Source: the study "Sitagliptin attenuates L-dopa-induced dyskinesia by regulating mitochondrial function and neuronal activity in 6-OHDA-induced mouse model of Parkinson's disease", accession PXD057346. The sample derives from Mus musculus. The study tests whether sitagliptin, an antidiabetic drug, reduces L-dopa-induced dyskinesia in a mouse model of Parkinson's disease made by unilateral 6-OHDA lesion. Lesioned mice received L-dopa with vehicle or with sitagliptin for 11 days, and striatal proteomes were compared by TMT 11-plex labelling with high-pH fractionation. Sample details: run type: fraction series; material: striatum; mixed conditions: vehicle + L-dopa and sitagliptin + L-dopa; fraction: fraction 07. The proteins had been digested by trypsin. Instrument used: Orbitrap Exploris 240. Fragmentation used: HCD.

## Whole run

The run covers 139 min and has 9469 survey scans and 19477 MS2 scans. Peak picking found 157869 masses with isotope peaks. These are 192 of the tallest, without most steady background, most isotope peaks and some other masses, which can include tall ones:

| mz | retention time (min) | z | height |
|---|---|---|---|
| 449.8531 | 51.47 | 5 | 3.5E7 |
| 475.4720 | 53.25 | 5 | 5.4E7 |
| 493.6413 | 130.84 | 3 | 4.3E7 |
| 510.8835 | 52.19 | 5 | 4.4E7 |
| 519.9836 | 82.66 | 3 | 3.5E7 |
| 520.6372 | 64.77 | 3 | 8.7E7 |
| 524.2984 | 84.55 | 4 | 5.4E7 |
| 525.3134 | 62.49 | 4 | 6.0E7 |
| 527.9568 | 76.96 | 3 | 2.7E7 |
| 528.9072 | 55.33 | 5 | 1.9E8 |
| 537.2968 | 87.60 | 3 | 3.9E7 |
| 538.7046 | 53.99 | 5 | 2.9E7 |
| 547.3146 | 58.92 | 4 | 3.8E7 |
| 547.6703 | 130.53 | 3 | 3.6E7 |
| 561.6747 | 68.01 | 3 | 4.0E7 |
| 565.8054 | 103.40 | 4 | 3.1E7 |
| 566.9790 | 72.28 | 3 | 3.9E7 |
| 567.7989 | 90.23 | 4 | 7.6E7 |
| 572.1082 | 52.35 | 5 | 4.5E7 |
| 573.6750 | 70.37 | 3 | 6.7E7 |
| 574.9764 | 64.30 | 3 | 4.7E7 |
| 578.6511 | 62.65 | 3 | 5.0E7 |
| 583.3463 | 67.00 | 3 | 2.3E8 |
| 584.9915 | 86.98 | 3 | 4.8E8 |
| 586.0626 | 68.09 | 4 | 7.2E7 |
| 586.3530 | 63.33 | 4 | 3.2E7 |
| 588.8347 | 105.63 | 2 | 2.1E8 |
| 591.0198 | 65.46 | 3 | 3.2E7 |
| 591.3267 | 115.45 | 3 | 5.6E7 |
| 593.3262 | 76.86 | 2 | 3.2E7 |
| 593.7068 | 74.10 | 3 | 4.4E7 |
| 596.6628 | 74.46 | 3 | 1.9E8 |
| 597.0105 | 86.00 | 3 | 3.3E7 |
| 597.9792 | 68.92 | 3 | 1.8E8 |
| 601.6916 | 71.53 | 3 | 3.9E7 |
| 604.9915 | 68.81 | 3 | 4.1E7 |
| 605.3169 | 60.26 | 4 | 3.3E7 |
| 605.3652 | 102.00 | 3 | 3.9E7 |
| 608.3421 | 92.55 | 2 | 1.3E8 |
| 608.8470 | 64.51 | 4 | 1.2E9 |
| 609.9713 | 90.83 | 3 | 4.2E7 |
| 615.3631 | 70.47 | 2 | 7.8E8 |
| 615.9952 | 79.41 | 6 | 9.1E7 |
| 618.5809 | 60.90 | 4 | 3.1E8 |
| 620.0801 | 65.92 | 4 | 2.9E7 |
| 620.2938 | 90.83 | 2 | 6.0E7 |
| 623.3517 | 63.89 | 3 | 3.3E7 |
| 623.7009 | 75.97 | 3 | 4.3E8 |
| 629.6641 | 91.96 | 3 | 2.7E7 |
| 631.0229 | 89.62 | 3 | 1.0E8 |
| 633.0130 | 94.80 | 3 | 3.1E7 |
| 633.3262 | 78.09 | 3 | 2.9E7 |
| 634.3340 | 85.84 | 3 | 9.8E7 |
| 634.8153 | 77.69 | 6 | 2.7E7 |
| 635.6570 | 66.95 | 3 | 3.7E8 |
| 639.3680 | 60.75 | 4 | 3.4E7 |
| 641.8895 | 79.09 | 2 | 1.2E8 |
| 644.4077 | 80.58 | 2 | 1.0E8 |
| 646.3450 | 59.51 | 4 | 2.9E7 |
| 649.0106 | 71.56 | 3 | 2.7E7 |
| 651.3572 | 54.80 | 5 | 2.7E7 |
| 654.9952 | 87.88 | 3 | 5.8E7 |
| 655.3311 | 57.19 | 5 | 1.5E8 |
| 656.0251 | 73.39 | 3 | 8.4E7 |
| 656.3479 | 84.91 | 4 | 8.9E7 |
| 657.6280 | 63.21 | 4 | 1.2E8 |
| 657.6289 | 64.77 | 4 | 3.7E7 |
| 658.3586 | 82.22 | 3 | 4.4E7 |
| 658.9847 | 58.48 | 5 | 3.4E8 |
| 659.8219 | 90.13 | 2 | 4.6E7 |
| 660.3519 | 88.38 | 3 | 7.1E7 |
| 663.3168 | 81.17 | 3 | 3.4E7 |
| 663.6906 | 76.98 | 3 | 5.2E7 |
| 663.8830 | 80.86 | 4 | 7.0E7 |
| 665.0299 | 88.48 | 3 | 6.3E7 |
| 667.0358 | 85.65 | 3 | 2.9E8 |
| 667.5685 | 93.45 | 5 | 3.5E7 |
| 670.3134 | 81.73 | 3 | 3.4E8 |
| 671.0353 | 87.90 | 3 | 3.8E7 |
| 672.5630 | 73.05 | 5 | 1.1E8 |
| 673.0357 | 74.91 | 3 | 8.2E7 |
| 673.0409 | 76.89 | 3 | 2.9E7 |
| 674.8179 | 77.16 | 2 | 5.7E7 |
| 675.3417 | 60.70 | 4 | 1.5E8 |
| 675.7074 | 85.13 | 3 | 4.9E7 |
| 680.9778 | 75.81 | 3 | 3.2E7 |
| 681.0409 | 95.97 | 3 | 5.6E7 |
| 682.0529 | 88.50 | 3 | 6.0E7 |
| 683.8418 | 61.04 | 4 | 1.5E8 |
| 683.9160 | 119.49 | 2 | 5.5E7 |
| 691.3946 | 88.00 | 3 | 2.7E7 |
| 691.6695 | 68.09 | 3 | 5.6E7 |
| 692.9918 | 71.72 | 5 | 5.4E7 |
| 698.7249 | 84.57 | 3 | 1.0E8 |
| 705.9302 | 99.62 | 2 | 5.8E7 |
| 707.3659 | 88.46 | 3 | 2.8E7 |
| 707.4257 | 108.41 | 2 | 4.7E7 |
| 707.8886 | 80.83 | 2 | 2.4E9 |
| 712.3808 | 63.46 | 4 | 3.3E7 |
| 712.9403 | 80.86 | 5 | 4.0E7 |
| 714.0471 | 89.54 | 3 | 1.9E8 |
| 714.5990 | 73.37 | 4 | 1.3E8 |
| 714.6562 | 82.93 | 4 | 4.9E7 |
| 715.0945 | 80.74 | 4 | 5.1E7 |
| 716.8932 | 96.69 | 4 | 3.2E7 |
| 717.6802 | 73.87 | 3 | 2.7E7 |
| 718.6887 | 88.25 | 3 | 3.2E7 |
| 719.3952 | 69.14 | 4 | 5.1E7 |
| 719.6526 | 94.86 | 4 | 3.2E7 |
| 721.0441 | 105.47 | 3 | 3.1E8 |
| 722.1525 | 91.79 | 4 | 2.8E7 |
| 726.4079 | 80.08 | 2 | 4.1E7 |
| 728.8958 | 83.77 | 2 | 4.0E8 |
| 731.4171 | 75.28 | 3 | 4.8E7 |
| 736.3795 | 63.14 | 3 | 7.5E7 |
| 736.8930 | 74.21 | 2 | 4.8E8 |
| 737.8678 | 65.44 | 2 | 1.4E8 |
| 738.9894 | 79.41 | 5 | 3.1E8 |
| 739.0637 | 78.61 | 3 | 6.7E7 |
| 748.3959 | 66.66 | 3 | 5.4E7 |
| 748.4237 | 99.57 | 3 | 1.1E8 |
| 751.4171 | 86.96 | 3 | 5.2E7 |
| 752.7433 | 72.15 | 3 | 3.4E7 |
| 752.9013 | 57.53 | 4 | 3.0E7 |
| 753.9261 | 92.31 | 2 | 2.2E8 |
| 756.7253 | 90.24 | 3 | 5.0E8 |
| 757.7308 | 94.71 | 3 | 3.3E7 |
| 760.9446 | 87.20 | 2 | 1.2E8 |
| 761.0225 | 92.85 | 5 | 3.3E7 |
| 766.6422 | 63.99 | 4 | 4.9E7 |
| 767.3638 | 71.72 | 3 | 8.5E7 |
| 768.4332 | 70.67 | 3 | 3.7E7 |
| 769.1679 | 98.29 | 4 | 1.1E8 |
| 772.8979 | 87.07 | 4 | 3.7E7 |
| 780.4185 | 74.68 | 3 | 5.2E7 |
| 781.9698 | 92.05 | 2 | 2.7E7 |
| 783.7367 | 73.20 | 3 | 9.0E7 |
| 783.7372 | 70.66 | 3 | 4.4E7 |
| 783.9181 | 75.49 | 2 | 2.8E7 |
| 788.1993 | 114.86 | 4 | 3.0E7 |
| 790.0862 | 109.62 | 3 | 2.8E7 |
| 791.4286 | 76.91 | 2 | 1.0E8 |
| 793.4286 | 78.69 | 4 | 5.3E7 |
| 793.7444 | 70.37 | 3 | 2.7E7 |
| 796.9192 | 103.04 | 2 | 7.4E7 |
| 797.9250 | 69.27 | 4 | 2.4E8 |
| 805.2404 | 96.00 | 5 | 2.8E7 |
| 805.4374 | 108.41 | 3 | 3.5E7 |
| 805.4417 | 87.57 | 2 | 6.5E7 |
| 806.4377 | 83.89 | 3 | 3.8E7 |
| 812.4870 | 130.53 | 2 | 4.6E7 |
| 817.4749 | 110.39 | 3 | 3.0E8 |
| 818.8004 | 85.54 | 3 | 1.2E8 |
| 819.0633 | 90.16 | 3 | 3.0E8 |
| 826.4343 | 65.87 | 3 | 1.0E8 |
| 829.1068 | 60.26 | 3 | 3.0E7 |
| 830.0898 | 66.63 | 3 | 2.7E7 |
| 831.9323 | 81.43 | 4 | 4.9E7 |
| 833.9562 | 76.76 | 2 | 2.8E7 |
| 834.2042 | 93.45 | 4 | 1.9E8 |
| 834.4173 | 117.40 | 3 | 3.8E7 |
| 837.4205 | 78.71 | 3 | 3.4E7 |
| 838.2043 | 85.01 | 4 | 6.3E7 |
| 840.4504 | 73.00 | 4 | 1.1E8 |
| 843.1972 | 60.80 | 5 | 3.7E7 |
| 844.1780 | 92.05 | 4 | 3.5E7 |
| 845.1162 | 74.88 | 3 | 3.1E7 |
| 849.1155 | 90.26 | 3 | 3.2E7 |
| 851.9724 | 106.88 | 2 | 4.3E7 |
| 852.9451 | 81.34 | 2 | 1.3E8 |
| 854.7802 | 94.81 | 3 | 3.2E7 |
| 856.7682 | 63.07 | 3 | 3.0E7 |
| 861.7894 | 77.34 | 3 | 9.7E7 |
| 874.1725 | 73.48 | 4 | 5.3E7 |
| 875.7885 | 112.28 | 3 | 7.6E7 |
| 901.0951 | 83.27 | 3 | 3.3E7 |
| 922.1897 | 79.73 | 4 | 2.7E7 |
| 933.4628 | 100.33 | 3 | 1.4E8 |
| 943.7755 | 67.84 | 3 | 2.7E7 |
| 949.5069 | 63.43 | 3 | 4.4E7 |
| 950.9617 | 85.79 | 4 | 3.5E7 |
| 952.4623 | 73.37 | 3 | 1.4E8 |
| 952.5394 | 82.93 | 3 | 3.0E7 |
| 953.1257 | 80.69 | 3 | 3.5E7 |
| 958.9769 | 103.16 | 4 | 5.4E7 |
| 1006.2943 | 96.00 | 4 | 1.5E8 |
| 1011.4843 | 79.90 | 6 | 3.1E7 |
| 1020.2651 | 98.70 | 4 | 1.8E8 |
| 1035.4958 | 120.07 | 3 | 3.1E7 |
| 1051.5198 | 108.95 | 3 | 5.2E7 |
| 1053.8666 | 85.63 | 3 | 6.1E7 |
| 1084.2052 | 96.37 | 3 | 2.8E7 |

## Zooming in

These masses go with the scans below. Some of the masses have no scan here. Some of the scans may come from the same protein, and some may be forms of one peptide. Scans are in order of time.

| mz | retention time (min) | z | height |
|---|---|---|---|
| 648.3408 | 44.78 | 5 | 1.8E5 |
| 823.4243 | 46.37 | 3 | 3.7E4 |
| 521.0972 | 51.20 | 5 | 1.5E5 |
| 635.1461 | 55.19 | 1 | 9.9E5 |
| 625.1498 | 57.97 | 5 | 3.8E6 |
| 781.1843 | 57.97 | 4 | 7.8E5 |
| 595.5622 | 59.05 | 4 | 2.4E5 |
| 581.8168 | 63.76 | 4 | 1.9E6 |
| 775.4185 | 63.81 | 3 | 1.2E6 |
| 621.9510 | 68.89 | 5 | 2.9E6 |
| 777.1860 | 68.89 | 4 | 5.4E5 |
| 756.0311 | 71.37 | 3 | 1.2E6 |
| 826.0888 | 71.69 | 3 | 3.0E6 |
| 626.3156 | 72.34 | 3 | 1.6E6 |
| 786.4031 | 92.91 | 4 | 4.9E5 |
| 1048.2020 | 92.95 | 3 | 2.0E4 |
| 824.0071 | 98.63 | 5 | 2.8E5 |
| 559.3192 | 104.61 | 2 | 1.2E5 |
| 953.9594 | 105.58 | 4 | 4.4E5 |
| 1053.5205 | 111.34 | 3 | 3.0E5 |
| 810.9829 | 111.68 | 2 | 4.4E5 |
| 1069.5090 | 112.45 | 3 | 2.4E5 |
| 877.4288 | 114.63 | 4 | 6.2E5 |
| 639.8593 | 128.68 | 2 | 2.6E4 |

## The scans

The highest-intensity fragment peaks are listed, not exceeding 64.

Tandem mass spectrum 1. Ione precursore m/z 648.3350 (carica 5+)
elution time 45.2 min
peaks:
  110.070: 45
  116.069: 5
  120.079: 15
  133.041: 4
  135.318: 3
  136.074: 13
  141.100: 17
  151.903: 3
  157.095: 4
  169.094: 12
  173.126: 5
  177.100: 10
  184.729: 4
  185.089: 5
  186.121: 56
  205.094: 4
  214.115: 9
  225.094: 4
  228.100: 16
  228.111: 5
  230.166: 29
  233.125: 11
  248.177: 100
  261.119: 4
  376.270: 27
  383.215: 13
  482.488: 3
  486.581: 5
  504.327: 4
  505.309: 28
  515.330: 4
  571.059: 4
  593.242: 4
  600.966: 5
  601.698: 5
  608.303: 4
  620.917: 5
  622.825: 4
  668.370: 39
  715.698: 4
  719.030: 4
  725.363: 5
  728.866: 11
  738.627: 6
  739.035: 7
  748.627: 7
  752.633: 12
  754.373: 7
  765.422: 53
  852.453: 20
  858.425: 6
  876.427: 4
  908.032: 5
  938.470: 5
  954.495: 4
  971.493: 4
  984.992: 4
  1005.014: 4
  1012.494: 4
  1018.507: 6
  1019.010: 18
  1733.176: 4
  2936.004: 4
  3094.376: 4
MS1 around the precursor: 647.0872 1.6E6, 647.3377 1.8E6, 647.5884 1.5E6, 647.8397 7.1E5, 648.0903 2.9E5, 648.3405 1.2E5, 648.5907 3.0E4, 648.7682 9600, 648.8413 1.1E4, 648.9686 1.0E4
Proposed sequence: no reliable match

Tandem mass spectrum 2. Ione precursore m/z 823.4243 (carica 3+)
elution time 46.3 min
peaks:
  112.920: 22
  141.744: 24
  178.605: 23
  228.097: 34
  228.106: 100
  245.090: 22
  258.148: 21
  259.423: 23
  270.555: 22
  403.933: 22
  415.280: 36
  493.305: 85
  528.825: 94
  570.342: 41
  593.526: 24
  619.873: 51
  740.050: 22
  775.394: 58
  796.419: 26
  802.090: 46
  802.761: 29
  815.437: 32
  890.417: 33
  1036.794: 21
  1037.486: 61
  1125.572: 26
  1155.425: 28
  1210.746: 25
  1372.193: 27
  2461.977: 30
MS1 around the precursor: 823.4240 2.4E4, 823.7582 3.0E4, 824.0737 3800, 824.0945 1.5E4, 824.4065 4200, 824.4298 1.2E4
Proposed sequence: [TMT6plex]-K[TMT6plex]NGVQAM[Oxidation]VEFDSVQSAQR, probability 90%
Fragment matches:
mz,ion
775.394,y7
890.417,y8
1037.486,y9
493.305,b5(2+)
528.825,b6(2+)
802.090,p-CH4SO(3+)

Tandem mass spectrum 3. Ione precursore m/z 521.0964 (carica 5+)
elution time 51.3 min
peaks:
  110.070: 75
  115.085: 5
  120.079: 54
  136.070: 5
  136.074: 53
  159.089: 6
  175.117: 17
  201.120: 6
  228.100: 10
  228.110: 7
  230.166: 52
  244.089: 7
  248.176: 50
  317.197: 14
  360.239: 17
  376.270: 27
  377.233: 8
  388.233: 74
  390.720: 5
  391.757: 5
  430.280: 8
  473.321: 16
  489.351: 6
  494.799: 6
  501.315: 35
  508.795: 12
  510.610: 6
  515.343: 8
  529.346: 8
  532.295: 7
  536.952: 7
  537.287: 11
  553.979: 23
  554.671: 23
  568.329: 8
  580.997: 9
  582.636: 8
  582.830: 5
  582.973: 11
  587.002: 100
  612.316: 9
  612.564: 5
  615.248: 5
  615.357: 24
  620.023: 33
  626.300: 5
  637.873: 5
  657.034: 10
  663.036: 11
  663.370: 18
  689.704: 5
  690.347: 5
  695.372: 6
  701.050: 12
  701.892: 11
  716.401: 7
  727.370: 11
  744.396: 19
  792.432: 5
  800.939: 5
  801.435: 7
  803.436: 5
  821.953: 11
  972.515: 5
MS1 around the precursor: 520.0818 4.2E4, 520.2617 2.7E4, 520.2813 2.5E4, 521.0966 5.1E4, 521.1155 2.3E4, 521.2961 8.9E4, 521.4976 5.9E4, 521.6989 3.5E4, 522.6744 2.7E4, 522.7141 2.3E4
Proposed sequence: [TMT6plex]-SAINEVVTREYTINIHK[TMT6plex]R, probability 99%
Fragment matches:
mz,ion
175.117,y1
391.757,y4(2+)
701.892,y9(2+)
553.979,y11(3+)
587.002,y12(3+)
620.023,y13(3+)
663.036,y14(3+)
701.050,y15(3+)
317.197,b1
388.233,b2
501.315,b3
615.357,b4
744.396,b5
515.343,y2-NH3
821.953,y11-NH3(2+)
727.370,b5-NH3
360.239,a2
473.321,a3
716.401,a5
201.120,internal-VT
244.089,internal-NE
110.070,H immonium
136.074,Y immonium
230.166,whole tag
663.370,y14(3+) M+1

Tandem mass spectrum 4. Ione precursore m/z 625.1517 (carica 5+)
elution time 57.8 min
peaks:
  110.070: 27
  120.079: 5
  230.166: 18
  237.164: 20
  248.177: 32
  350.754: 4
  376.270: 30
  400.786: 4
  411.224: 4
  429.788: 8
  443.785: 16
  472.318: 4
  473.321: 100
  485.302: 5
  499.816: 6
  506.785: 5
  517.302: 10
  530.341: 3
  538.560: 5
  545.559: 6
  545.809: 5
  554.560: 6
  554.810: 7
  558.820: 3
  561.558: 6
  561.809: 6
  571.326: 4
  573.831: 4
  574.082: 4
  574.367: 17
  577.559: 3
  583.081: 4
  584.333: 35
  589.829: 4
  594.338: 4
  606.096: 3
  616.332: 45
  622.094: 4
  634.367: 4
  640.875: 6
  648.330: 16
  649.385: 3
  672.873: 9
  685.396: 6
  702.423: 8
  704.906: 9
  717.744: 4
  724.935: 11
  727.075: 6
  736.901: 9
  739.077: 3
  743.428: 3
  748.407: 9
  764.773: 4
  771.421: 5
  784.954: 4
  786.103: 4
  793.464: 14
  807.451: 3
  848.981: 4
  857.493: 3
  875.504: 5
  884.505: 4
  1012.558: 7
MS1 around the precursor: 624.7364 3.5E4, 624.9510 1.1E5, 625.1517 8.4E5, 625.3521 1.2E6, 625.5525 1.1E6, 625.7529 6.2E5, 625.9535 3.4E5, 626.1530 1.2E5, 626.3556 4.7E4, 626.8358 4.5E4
Proposed sequence: [TMT6plex]-LK[TMT6plex]GEM[Oxidation]M[Oxidation]DLQHGSLFLK[TMT6plex]TPK[TMT6plex], probability 90%
Fragment matches:
mz,ion
376.270,y1
473.321,y2
237.164,y2(2+)
574.367,y3
350.754,b2(2+)
443.785,b4(2+)
517.302,b5(2+)
648.330,b7(2+)
110.070,H immonium
120.079,F immonium
230.166,whole tag

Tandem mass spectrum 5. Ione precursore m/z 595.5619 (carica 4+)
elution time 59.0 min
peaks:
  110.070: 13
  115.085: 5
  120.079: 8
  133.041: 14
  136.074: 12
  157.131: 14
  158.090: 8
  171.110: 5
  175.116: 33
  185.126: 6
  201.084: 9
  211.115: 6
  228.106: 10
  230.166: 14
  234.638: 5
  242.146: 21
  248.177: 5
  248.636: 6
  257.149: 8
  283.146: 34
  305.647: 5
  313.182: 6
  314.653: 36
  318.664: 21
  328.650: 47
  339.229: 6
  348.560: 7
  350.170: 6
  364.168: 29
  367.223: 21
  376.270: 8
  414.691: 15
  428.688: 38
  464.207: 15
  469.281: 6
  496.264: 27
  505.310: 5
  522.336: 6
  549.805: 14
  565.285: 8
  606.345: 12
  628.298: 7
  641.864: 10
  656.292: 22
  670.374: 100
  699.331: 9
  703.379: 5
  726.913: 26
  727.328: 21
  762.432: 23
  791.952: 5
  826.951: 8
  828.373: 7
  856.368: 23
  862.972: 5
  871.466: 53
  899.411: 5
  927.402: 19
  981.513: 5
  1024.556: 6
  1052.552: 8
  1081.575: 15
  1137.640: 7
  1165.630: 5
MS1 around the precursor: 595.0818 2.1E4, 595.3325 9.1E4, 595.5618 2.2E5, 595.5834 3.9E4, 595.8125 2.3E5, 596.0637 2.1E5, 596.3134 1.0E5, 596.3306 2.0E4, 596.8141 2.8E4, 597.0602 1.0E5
Proposed sequence: [TMT6plex]-HEC[Carbamidomethyl]AEALGAIARPAC[Carbamidomethyl]LAALR, probability 99%
Fragment matches:
mz,ion
175.116,y1
703.379,y6
871.466,y8
549.805,y10(2+)
606.345,y11(2+)
641.864,y12(2+)
670.374,y13(2+)
726.913,y14(2+)
762.432,y15(2+)
826.951,y16(2+)
367.223,b1
496.264,b2
248.636,b2(2+)
656.292,b3
328.650,b3(2+)
727.328,b4
364.168,b4(2+)
856.368,b5
428.688,b5(2+)
927.402,b6
464.207,b6(2+)
158.090,y1-NH3
1081.575,y10-NH3
339.229,a1
628.298,a3
699.331,a4
828.373,a5
899.411,a6
157.131,internal-AL-CO
171.110,internal-LG
185.126,internal-AL
201.084,internal-AE
242.146,internal-ALG
313.182,internal-ALGA
110.070,H immonium
133.041,C(cam) immonium
230.166,whole tag

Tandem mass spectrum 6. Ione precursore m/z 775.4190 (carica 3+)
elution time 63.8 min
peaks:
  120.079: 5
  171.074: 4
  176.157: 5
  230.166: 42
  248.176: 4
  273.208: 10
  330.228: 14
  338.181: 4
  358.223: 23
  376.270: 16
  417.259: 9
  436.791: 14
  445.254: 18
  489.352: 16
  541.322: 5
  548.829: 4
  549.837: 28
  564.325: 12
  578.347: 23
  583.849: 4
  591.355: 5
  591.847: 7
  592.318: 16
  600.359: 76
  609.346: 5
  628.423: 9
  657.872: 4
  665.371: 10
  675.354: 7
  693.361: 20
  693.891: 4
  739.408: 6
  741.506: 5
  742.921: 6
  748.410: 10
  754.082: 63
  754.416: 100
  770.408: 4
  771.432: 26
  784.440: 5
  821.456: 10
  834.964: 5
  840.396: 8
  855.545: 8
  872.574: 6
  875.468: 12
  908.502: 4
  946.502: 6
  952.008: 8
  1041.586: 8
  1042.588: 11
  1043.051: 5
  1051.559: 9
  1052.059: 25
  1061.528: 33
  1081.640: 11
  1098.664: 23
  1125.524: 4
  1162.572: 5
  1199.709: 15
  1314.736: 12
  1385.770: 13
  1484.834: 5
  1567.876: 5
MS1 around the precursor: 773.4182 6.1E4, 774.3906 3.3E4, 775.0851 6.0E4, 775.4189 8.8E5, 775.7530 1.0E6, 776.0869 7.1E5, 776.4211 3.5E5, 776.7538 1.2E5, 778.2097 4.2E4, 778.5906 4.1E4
Proposed sequence: [TMT6plex]-QSFTM[Oxidation]VADTPENLRLK[TMT6plex], probability 99%
Fragment matches:
mz,ion
376.270,y1
489.352,y2
872.574,y5
436.791,y5(2+)
1098.664,y7
549.837,y7(2+)
1199.709,y8
600.359,y8(2+)
1314.736,y9
657.872,y9(2+)
1385.770,y10
1484.834,y11
742.921,y11(2+)
358.223,b1
445.254,b2
592.318,b3
693.361,b4
840.396,b5
1125.524,b8
628.423,y3-NH3
741.506,y4-NH3
855.545,y5-NH3
1081.640,y7-NH3
541.322,y7-NH3(2+)
591.355,y8-H2O(2+)
591.847,y8-NH3(2+)
1567.876,y12-CH4SO
675.354,b4-H2O
875.468,b6-CH4SO
946.502,b7-CH4SO
1061.528,b8-CH4SO
1162.572,b9-CH4SO
330.228,a1
417.259,a2
564.325,a3
665.371,a4
754.082,p-CH4SO(3+)
120.079,F immonium
230.166,whole tag
754.416,p-CH4SO(3+) M+1

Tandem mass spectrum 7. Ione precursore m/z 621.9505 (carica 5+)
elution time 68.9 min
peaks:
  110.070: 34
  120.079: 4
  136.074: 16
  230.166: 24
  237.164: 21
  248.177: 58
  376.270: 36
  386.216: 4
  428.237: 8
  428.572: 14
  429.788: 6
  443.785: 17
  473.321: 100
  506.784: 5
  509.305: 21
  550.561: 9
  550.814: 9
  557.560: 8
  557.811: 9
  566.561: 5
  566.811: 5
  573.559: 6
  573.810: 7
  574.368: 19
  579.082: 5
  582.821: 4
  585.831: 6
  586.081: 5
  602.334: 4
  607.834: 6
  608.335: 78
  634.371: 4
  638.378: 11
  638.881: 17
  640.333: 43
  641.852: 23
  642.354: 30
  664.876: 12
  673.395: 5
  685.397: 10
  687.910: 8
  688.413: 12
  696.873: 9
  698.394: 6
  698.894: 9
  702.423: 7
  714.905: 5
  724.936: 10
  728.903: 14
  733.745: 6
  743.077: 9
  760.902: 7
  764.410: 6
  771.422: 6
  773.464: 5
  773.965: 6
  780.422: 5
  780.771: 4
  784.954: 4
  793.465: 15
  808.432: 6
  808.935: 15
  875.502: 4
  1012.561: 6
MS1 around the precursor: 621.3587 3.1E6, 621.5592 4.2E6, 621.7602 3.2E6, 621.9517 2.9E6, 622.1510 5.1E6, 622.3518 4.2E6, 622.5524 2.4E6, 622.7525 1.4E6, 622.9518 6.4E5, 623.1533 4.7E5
Against scan 4, the neutral mass is about 16.01 Da lighter. The peaks in common include scan 4's b4(2+), y1, y2, y2(2+) and y3. Shifted by that mass, divided by the ion's charge: scan 4's b5(2+) to 509.305, b7(2+) to 640.333.
Proposed sequence: [TMT6plex]-LK[TMT6plex]GEMM[Oxidation]DLQHGSLFLK[TMT6plex]TPK[TMT6plex], probability 85%; alternatively [TMT6plex]-LK[TMT6plex]GEM[Oxidation]MDLQHGSLFLK[TMT6plex]TPK[TMT6plex], probability 5%
Positional isomers that this scan does not fully resolve.
Fragment matches under the best match:
mz,ion
376.270,y1
473.321,y2
237.164,y2(2+)
574.368,y3
443.785,b4(2+)
509.305,b5(2+)
582.821,b6(2+)
640.333,b7(2+)
696.873,b8(2+)
760.902,b9(2+)
573.810,b6-H2O(2+)
110.070,H immonium
120.079,F immonium
230.166,whole tag

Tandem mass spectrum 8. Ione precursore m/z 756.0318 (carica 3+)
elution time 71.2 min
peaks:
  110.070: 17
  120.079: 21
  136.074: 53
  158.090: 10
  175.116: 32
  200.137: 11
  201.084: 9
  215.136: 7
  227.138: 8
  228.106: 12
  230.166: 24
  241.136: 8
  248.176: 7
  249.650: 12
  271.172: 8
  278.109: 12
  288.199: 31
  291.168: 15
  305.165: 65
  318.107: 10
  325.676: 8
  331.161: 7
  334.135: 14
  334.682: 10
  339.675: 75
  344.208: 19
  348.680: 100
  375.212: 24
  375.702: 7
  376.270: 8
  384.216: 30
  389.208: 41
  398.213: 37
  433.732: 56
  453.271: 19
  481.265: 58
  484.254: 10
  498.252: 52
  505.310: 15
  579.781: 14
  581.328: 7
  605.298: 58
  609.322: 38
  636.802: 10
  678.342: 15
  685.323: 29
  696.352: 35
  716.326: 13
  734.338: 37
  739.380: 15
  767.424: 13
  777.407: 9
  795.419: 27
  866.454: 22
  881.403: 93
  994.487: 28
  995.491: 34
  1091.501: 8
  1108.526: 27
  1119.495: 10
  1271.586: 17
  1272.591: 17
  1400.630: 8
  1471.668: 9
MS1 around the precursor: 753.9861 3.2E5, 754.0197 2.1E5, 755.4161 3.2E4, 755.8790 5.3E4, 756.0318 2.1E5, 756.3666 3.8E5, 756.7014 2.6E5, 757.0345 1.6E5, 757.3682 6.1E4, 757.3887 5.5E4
Proposed sequence: [TMT6plex]-NHQSVAEYNIFEGMELR, probability 99%
Fragment matches:
mz,ion
175.116,y1
288.199,y2
605.298,y5
734.338,y6
881.403,y7
994.487,y8
1108.526,y9
1271.586,y10
1400.630,y11
1471.668,y12
344.208,b1
481.265,b2
241.136,b2(2+)
609.322,b3
305.165,b3(2+)
696.352,b4
348.680,b4(2+)
795.419,b5
398.213,b5(2+)
866.454,b6
433.732,b6(2+)
995.491,b7
498.252,b7(2+)
579.781,b8(2+)
1272.591,b9
636.802,b9(2+)
158.090,y1-NH3
271.172,y2-NH3
716.326,y6-H2O
1091.501,y9-NH3
678.342,b4-H2O
339.675,b4-H2O(2+)
777.407,b5-H2O
389.208,b5-H2O(2+)
453.271,a2
581.328,a3
767.424,a5
201.084,internal-AE
278.109,internal-YN
318.107,internal-EGM
334.135,internal-FEG
110.070,H immonium
120.079,F immonium
136.074,Y immonium
230.166,whole tag

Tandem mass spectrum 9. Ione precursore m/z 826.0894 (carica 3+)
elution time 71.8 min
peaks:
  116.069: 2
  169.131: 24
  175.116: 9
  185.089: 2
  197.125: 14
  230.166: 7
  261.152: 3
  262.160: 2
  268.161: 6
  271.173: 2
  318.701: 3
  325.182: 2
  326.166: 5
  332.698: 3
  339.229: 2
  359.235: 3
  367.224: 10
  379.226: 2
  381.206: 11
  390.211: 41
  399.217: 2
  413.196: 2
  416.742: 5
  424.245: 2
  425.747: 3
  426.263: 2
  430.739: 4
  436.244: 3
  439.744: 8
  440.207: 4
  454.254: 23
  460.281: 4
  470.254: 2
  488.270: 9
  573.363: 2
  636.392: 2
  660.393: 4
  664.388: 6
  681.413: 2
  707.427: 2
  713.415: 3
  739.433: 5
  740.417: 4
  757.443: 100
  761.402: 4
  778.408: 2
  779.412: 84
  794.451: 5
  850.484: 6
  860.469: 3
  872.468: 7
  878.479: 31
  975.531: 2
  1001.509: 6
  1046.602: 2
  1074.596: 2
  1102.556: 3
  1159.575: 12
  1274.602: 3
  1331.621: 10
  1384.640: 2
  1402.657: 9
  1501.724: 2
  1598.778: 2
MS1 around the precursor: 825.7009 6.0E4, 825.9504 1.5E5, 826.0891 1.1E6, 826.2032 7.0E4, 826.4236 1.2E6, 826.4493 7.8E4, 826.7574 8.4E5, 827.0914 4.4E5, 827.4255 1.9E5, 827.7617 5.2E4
Proposed sequence: [TMT6plex]-HSPLDVPVAGDGTEDPSLTALR, probability 99%
Fragment matches:
mz,ion
175.116,y1
359.235,y3
460.281,y4
573.363,y5
660.393,y6
757.443,y7
379.226,y7(2+)
872.468,y8
1001.509,y9
1102.556,y10
1159.575,y11
1274.602,y12
1331.621,y13
1402.657,y14
1501.724,y15
1598.778,y16
367.224,b1
454.254,b2
664.388,b4
332.698,b4(2+)
779.412,b5
390.211,b5(2+)
878.479,b6
439.744,b6(2+)
975.531,b7
488.270,b7(2+)
1074.596,b8
271.173,y2-NH3
739.433,y7-H2O
740.417,y7-NH3
1384.640,y14-H2O
436.244,b2-H2O
761.402,b5-H2O
381.206,b5-H2O(2+)
860.469,b6-H2O
430.739,b6-H2O(2+)
339.229,a1
426.263,a2
636.392,a4
850.484,a6
1046.602,a8
169.131,internal-VP-CO
185.089,internal-SP
197.125,internal-VP
268.161,internal-PVA
325.182,internal-PVAG
326.166,internal-PLD
399.217,internal-PSLT
413.196,internal-SPLD
440.207,internal-PVAGD
470.254,internal-PSLTA
230.166,whole tag

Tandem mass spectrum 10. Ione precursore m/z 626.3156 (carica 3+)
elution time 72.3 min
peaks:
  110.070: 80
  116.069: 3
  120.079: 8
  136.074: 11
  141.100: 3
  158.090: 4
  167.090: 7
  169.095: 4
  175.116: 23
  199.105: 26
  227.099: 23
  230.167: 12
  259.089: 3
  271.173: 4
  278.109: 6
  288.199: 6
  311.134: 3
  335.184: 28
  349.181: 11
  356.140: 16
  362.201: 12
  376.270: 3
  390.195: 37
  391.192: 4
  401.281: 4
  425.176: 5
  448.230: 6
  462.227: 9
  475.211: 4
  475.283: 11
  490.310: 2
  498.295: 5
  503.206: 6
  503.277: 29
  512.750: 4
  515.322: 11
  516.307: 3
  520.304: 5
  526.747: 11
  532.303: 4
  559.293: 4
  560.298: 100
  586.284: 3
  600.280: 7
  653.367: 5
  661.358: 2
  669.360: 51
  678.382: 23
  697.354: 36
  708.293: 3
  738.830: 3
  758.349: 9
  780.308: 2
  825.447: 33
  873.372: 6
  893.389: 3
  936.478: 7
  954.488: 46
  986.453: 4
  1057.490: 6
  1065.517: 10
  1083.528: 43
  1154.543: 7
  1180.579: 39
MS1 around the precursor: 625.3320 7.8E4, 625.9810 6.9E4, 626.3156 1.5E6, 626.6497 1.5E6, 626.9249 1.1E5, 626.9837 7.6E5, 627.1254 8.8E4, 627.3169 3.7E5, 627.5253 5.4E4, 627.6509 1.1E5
Proposed sequence: [TMT6plex]-C[Carbamidomethyl]LGHPEEFYNLLR, probability 99%
Fragment matches:
mz,ion
175.116,y1
288.199,y2
401.281,y3
515.322,y4
678.382,y5
825.447,y6
954.488,y7
1083.528,y8
1180.579,y9
390.195,b1
503.277,b2
560.298,b3
697.354,b4
349.181,b4(2+)
462.227,b6(2+)
526.747,b7(2+)
600.280,b8(2+)
738.830,b10(2+)
158.090,y1-NH3
271.173,y2-NH3
498.295,y4-NH3
661.358,y5-NH3
936.478,y7-H2O
1065.517,y8-H2O
362.201,a1
475.283,a2
532.303,a3
669.360,a4
199.105,internal-PE-CO
227.099,internal-PE
259.089,internal-EE
278.109,internal-YN
311.134,internal-FY
356.140,internal-PEE
391.192,internal-YNL
425.176,internal-FYN
503.206,internal-PEEF
780.308,internal-PEEFYN
110.070,H immonium
120.079,F immonium
136.074,Y immonium
230.167,whole tag

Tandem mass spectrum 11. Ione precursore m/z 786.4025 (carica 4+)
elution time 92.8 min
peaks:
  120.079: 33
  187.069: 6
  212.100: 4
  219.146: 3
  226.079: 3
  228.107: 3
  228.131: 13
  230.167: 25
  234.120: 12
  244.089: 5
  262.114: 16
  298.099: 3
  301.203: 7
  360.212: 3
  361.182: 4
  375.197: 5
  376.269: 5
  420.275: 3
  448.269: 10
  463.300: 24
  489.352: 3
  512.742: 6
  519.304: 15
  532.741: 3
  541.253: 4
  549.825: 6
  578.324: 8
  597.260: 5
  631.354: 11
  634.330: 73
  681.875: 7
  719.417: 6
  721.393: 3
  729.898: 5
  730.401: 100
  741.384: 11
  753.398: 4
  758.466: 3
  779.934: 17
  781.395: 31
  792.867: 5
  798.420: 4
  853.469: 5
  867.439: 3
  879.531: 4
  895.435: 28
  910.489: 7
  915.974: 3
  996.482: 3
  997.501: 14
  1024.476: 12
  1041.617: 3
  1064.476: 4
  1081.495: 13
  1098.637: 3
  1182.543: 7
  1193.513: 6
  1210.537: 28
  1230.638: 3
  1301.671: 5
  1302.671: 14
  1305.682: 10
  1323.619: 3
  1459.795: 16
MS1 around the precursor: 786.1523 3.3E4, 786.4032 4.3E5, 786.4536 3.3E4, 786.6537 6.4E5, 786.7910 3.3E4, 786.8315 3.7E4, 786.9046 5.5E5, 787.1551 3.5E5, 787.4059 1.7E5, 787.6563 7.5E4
Proposed sequence: [TMT6plex]-AFADFNEGEINFVPTYK[TMT6plex]YDSK[TMT6plex], probability 99%
Fragment matches:
mz,ion
376.269,y1
463.300,y2
578.324,y3
741.384,y4
1098.637,y5
549.825,y5(2+)
631.354,y6(2+)
681.875,y7(2+)
1459.795,y8
730.401,y8(2+)
779.934,y9(2+)
853.469,y10(2+)
910.489,y11(2+)
301.203,b1
448.269,b2
519.304,b3
634.330,b4
781.395,b5
895.435,b6
1024.476,b7
1081.495,b8
1210.537,b9
1323.619,b10
721.393,y8-H2O(2+)
1064.476,b8-NH3
1193.513,b9-NH3
420.275,a2
753.398,a5
867.439,a6
996.482,a7
1182.543,a9
187.069,internal-AD
226.079,internal-NE-H2O
228.131,internal-IN
234.120,internal-FN-CO
244.089,internal-NE
262.114,internal-FN
361.182,internal-NFV
375.197,internal-INF
719.417,internal-PTYK[TMT6plex]
997.501,internal-PTYK[TMT6plex]YD
120.079,F immonium
230.167,whole tag

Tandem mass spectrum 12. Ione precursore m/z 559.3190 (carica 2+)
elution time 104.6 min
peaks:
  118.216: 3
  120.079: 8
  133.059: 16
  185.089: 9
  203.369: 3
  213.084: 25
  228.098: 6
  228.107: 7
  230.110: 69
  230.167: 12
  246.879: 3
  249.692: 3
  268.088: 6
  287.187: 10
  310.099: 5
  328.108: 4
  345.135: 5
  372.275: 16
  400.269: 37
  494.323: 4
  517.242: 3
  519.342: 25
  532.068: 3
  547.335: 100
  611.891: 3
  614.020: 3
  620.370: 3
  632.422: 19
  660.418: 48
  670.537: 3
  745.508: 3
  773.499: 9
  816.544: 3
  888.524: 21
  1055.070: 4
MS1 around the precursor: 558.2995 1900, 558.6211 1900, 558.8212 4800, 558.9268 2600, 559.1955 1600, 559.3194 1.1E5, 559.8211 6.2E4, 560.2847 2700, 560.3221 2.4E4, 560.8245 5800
Proposed sequence: [TMT6plex]-GLFIIDPN, probability 99%
Fragment matches:
mz,ion
133.059,y1
230.110,y2
345.135,y3
287.187,b1
400.269,b2
547.335,b3
660.418,b4
773.499,b5
888.524,b6
213.084,y2-NH3
328.108,y3-NH3
372.275,a2
519.342,a3
632.422,a4
745.508,a5
120.079,F immonium
230.167,whole tag

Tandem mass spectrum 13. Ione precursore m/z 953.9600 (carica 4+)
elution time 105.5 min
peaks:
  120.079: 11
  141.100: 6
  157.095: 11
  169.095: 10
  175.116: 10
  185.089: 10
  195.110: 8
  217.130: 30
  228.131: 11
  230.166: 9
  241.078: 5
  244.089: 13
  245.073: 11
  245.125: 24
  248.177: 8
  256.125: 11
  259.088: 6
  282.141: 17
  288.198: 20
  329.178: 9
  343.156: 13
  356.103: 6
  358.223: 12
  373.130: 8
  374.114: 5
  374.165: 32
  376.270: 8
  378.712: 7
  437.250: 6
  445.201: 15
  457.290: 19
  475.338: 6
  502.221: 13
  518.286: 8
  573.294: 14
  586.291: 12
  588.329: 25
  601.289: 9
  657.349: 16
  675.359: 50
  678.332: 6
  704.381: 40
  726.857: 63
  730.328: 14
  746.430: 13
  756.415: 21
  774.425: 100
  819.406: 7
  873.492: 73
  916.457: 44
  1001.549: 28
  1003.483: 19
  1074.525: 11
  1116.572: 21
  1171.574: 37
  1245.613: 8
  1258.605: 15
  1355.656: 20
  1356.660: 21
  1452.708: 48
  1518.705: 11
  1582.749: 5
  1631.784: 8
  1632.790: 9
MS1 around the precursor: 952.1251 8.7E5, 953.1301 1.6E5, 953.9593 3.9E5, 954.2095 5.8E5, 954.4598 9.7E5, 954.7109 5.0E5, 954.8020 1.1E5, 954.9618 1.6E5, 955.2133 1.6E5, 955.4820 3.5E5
Proposed sequence: [TMT6plex]-QVMSVVQDEESGLPFEAGVEPPSPASPDSVTELR, probability 99%
Fragment matches:
mz,ion
175.116,y1
288.198,y2
518.286,y4
704.381,y6
819.406,y7
916.457,y8
1003.483,y9
1074.525,y10
1171.574,y11
586.291,y11(2+)
1258.605,y12
1355.656,y13
678.332,y13(2+)
1452.708,y14
726.857,y14(2+)
358.223,b1
457.290,b2
588.329,b3
675.359,b4
774.425,b5
873.492,b6
1001.549,b7
1116.572,b8
1245.613,b9
1518.705,b12
1631.784,b13
657.349,b4-H2O
756.415,b5-H2O
746.430,a5
141.100,internal-PA-CO
157.095,internal-GV
169.095,internal-PA
185.089,internal-PS
195.110,internal-PP
217.130,internal-PF-CO
228.131,internal-VQ
241.078,internal-EE-H2O
244.089,internal-QD
245.073,internal-DE
245.125,internal-PF
256.125,internal-SPA
259.088,internal-EE
282.141,internal-PPS
343.156,internal-VQD
356.103,internal-DEE-H2O
373.130,internal-QDE
374.114,internal-DEE
374.165,internal-PFE
445.201,internal-PFEA
502.221,internal-PFEAG
601.289,internal-PFEAGV
120.079,F immonium
230.166,whole tag
1356.660,y13 M+1
1632.790,b13 M+1

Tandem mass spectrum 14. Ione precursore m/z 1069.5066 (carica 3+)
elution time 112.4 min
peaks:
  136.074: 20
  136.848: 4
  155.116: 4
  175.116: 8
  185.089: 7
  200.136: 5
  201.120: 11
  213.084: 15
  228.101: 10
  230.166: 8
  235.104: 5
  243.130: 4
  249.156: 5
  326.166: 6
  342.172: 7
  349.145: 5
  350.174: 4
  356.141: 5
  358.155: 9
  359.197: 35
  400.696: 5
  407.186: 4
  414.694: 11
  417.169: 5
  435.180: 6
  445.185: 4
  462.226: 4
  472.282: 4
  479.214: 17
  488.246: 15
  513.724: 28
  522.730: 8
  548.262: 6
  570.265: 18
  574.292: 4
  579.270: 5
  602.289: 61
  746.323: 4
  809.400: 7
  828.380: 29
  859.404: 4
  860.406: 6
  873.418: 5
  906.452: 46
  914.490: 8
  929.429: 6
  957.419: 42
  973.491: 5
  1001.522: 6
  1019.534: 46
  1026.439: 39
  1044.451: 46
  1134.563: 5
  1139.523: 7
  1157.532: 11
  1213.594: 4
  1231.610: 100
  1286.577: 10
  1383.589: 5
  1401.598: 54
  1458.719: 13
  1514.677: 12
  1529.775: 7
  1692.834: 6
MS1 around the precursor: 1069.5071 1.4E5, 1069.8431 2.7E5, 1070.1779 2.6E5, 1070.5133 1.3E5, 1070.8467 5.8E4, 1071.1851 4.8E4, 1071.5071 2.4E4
Proposed sequence: [TMT6plex]-EENPEESIEDIYANIPDLPSSYIPSR, probability 99%
Fragment matches:
mz,ion
175.116,y1
359.197,y3
472.282,y4
809.400,y7
906.452,y8
1019.534,y9
1134.563,y10
1231.610,y11
1529.775,y14
1692.834,y15
488.246,b2
602.289,b3
828.380,b5
957.419,b6
1044.451,b7
1157.532,b8
1286.577,b9
1401.598,b10
1514.677,b11
342.172,y3-NH3
1001.522,y9-H2O
1213.594,y11-H2O
1026.439,b7-H2O
1139.523,b8-H2O
1383.589,b10-H2O
574.292,a3
929.429,a6
185.089,internal-PS
201.120,internal-SI
213.084,internal-PD
235.104,internal-YA
243.130,internal-IE
326.166,internal-IPD
349.145,internal-YAN
356.141,internal-PEE
358.155,internal-IED
435.180,internal-PSSY
445.185,internal-SIED
462.226,internal-IYAN
548.262,internal-PSSYI
136.074,Y immonium
230.166,whole tag

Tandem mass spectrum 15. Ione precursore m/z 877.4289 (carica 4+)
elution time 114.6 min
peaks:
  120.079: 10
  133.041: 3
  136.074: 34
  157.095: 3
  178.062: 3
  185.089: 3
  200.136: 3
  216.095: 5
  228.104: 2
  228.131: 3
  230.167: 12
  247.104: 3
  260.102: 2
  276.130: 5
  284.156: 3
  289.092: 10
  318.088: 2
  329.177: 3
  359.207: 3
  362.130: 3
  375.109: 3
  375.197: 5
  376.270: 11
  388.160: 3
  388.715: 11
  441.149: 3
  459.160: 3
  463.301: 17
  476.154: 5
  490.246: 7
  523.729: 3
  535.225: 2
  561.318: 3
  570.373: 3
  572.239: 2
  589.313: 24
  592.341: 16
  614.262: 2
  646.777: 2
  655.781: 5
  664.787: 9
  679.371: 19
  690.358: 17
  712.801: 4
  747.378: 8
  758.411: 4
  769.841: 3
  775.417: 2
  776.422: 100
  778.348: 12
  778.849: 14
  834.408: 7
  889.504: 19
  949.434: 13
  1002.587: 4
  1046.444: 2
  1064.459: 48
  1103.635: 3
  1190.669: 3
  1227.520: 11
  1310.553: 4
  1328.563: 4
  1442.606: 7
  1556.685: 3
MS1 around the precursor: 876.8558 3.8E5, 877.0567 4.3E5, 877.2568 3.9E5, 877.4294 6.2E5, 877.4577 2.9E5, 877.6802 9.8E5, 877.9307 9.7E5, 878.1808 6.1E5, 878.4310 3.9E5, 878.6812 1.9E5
Proposed sequence: [TMT6plex]-EMVTGSDDYTNLVGAFVC[Carbamidomethyl]QSTIIPSESK[TMT6plex], probability 99%
Fragment matches:
mz,ion
376.270,y1
463.301,y2
592.341,y3
679.371,y4
776.422,y5
388.715,y5(2+)
889.504,y6
1002.587,y7
1103.635,y8
1190.669,y9
359.207,b1
490.246,b2
589.313,b3
690.358,b4
747.378,b5
834.408,b6
949.434,b7
1064.459,b8
1227.520,b9
1328.563,b10
1442.606,b11
758.411,y5-H2O
1046.444,b8-H2O
1310.553,b10-H2O
561.318,a3
157.095,internal-VG
185.089,internal-PS
200.136,internal-NL-CO
216.095,internal-TN
228.131,internal-NL
260.102,internal-VC[Carbamidomethyl]
276.130,internal-GAF
289.092,internal-C[Carbamidomethyl]Q
318.088,internal-SDD
329.177,internal-TNL
375.109,internal-GSDD
375.197,internal-VGAF
388.160,internal-VC[Carbamidomethyl]Q
535.225,internal-FVC[Carbamidomethyl]Q
120.079,F immonium
133.041,C(cam) immonium
136.074,Y immonium
230.167,whole tag

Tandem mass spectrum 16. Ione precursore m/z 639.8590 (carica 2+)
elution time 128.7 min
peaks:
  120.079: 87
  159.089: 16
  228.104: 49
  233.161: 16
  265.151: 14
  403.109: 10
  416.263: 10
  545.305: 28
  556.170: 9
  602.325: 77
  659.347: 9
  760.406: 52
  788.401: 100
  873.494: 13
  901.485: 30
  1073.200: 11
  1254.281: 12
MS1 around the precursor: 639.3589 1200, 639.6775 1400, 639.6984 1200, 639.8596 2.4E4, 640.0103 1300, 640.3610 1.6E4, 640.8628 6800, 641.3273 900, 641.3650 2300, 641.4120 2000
Proposed sequence: [TMT6plex]-SVEGWILFV, probability 99%
Fragment matches:
mz,ion
265.151,y2
416.263,b2
545.305,b3
602.325,b4
788.401,b5
901.485,b6
760.406,a5
873.494,a6
120.079,F immonium
159.089,W immonium

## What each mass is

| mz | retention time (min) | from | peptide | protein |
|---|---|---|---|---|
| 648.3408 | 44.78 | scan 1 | unknown | - |
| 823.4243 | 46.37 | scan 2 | [TMT6plex]-K[TMT6plex]NGVQAM[Oxidation]VEFDSVQSAQR | Hnrnpl |
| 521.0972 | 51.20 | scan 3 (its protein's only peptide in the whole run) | [TMT6plex]-SAINEVVTREYTINIHK[TMT6plex]R | Rpl31 (rests on one peptide) |
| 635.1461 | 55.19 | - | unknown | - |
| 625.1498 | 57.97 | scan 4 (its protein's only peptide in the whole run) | [TMT6plex]-LK[TMT6plex]GEM[Oxidation]M[Oxidation]DLQHGSLFLK[TMT6plex]TPK[TMT6plex] | Ldha (rests on one peptide) |
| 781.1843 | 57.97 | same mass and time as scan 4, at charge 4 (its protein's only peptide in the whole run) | [TMT6plex]-LK[TMT6plex]GEM[Oxidation]M[Oxidation]DLQHGSLFLK[TMT6plex]TPK[TMT6plex] | Ldha (rests on one peptide) |
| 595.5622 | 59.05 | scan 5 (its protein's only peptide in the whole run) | [TMT6plex]-HEC[Carbamidomethyl]AEALGAIARPAC[Carbamidomethyl]LAALR | Dohh (rests on one peptide) |
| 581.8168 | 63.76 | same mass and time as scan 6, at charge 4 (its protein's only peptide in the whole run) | [TMT6plex]-QSFTM[Oxidation]VADTPENLRLK[TMT6plex] | Lasp1 (rests on one peptide) |
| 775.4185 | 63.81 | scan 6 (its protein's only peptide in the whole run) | [TMT6plex]-QSFTM[Oxidation]VADTPENLRLK[TMT6plex] | Lasp1 (rests on one peptide) |
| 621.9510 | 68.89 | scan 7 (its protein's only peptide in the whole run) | [TMT6plex]-LK[TMT6plex]GEMM[Oxidation]DLQHGSLFLK[TMT6plex]TPK[TMT6plex] (site uncertain) | Ldha (rests on one peptide) |
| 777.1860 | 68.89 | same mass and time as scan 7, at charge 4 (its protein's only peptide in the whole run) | [TMT6plex]-LK[TMT6plex]GEMM[Oxidation]DLQHGSLFLK[TMT6plex]TPK[TMT6plex] (site uncertain) | Ldha (rests on one peptide) |
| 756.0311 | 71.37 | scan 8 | [TMT6plex]-NHQSVAEYNIFEGMELR | Dpysl3 |
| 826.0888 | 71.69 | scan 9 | [TMT6plex]-HSPLDVPVAGDGTEDPSLTALR | Palmd |
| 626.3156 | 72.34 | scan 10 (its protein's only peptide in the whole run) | [TMT6plex]-C[Carbamidomethyl]LGHPEEFYNLLR | Fdft1 (rests on one peptide) |
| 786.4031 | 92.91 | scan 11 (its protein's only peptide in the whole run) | [TMT6plex]-AFADFNEGEINFVPTYK[TMT6plex]YDSK[TMT6plex] | Ocrl (rests on one peptide) |
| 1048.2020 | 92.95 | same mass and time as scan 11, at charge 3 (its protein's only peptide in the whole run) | [TMT6plex]-AFADFNEGEINFVPTYK[TMT6plex]YDSK[TMT6plex] | Ocrl (rests on one peptide) |
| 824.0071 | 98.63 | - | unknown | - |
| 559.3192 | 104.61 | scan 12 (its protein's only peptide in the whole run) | [TMT6plex]-GLFIIDPN | Prdx3 (rests on one peptide) |
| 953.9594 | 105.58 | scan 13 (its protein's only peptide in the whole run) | [TMT6plex]-QVMSVVQDEESGLPFEAGVEPPSPASPDSVTELR | Niban2 (rests on one peptide) |
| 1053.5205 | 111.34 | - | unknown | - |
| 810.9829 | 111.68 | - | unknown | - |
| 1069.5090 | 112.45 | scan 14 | [TMT6plex]-EENPEESIEDIYANIPDLPSSYIPSR | Palmd |
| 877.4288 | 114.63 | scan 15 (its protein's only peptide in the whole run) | [TMT6plex]-EMVTGSDDYTNLVGAFVC[Carbamidomethyl]QSTIIPSESK[TMT6plex] | Elapor2 (rests on one peptide) |
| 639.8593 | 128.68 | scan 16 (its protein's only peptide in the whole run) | [TMT6plex]-SVEGWILFV | Rbm8a (rests on one peptide) |

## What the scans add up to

- Scans 9 and 14: 2 peptides of Palmdelphin (Palmd, Q9JHU2). These scans cover residues 129-154 and 519-540 of its 551 residues.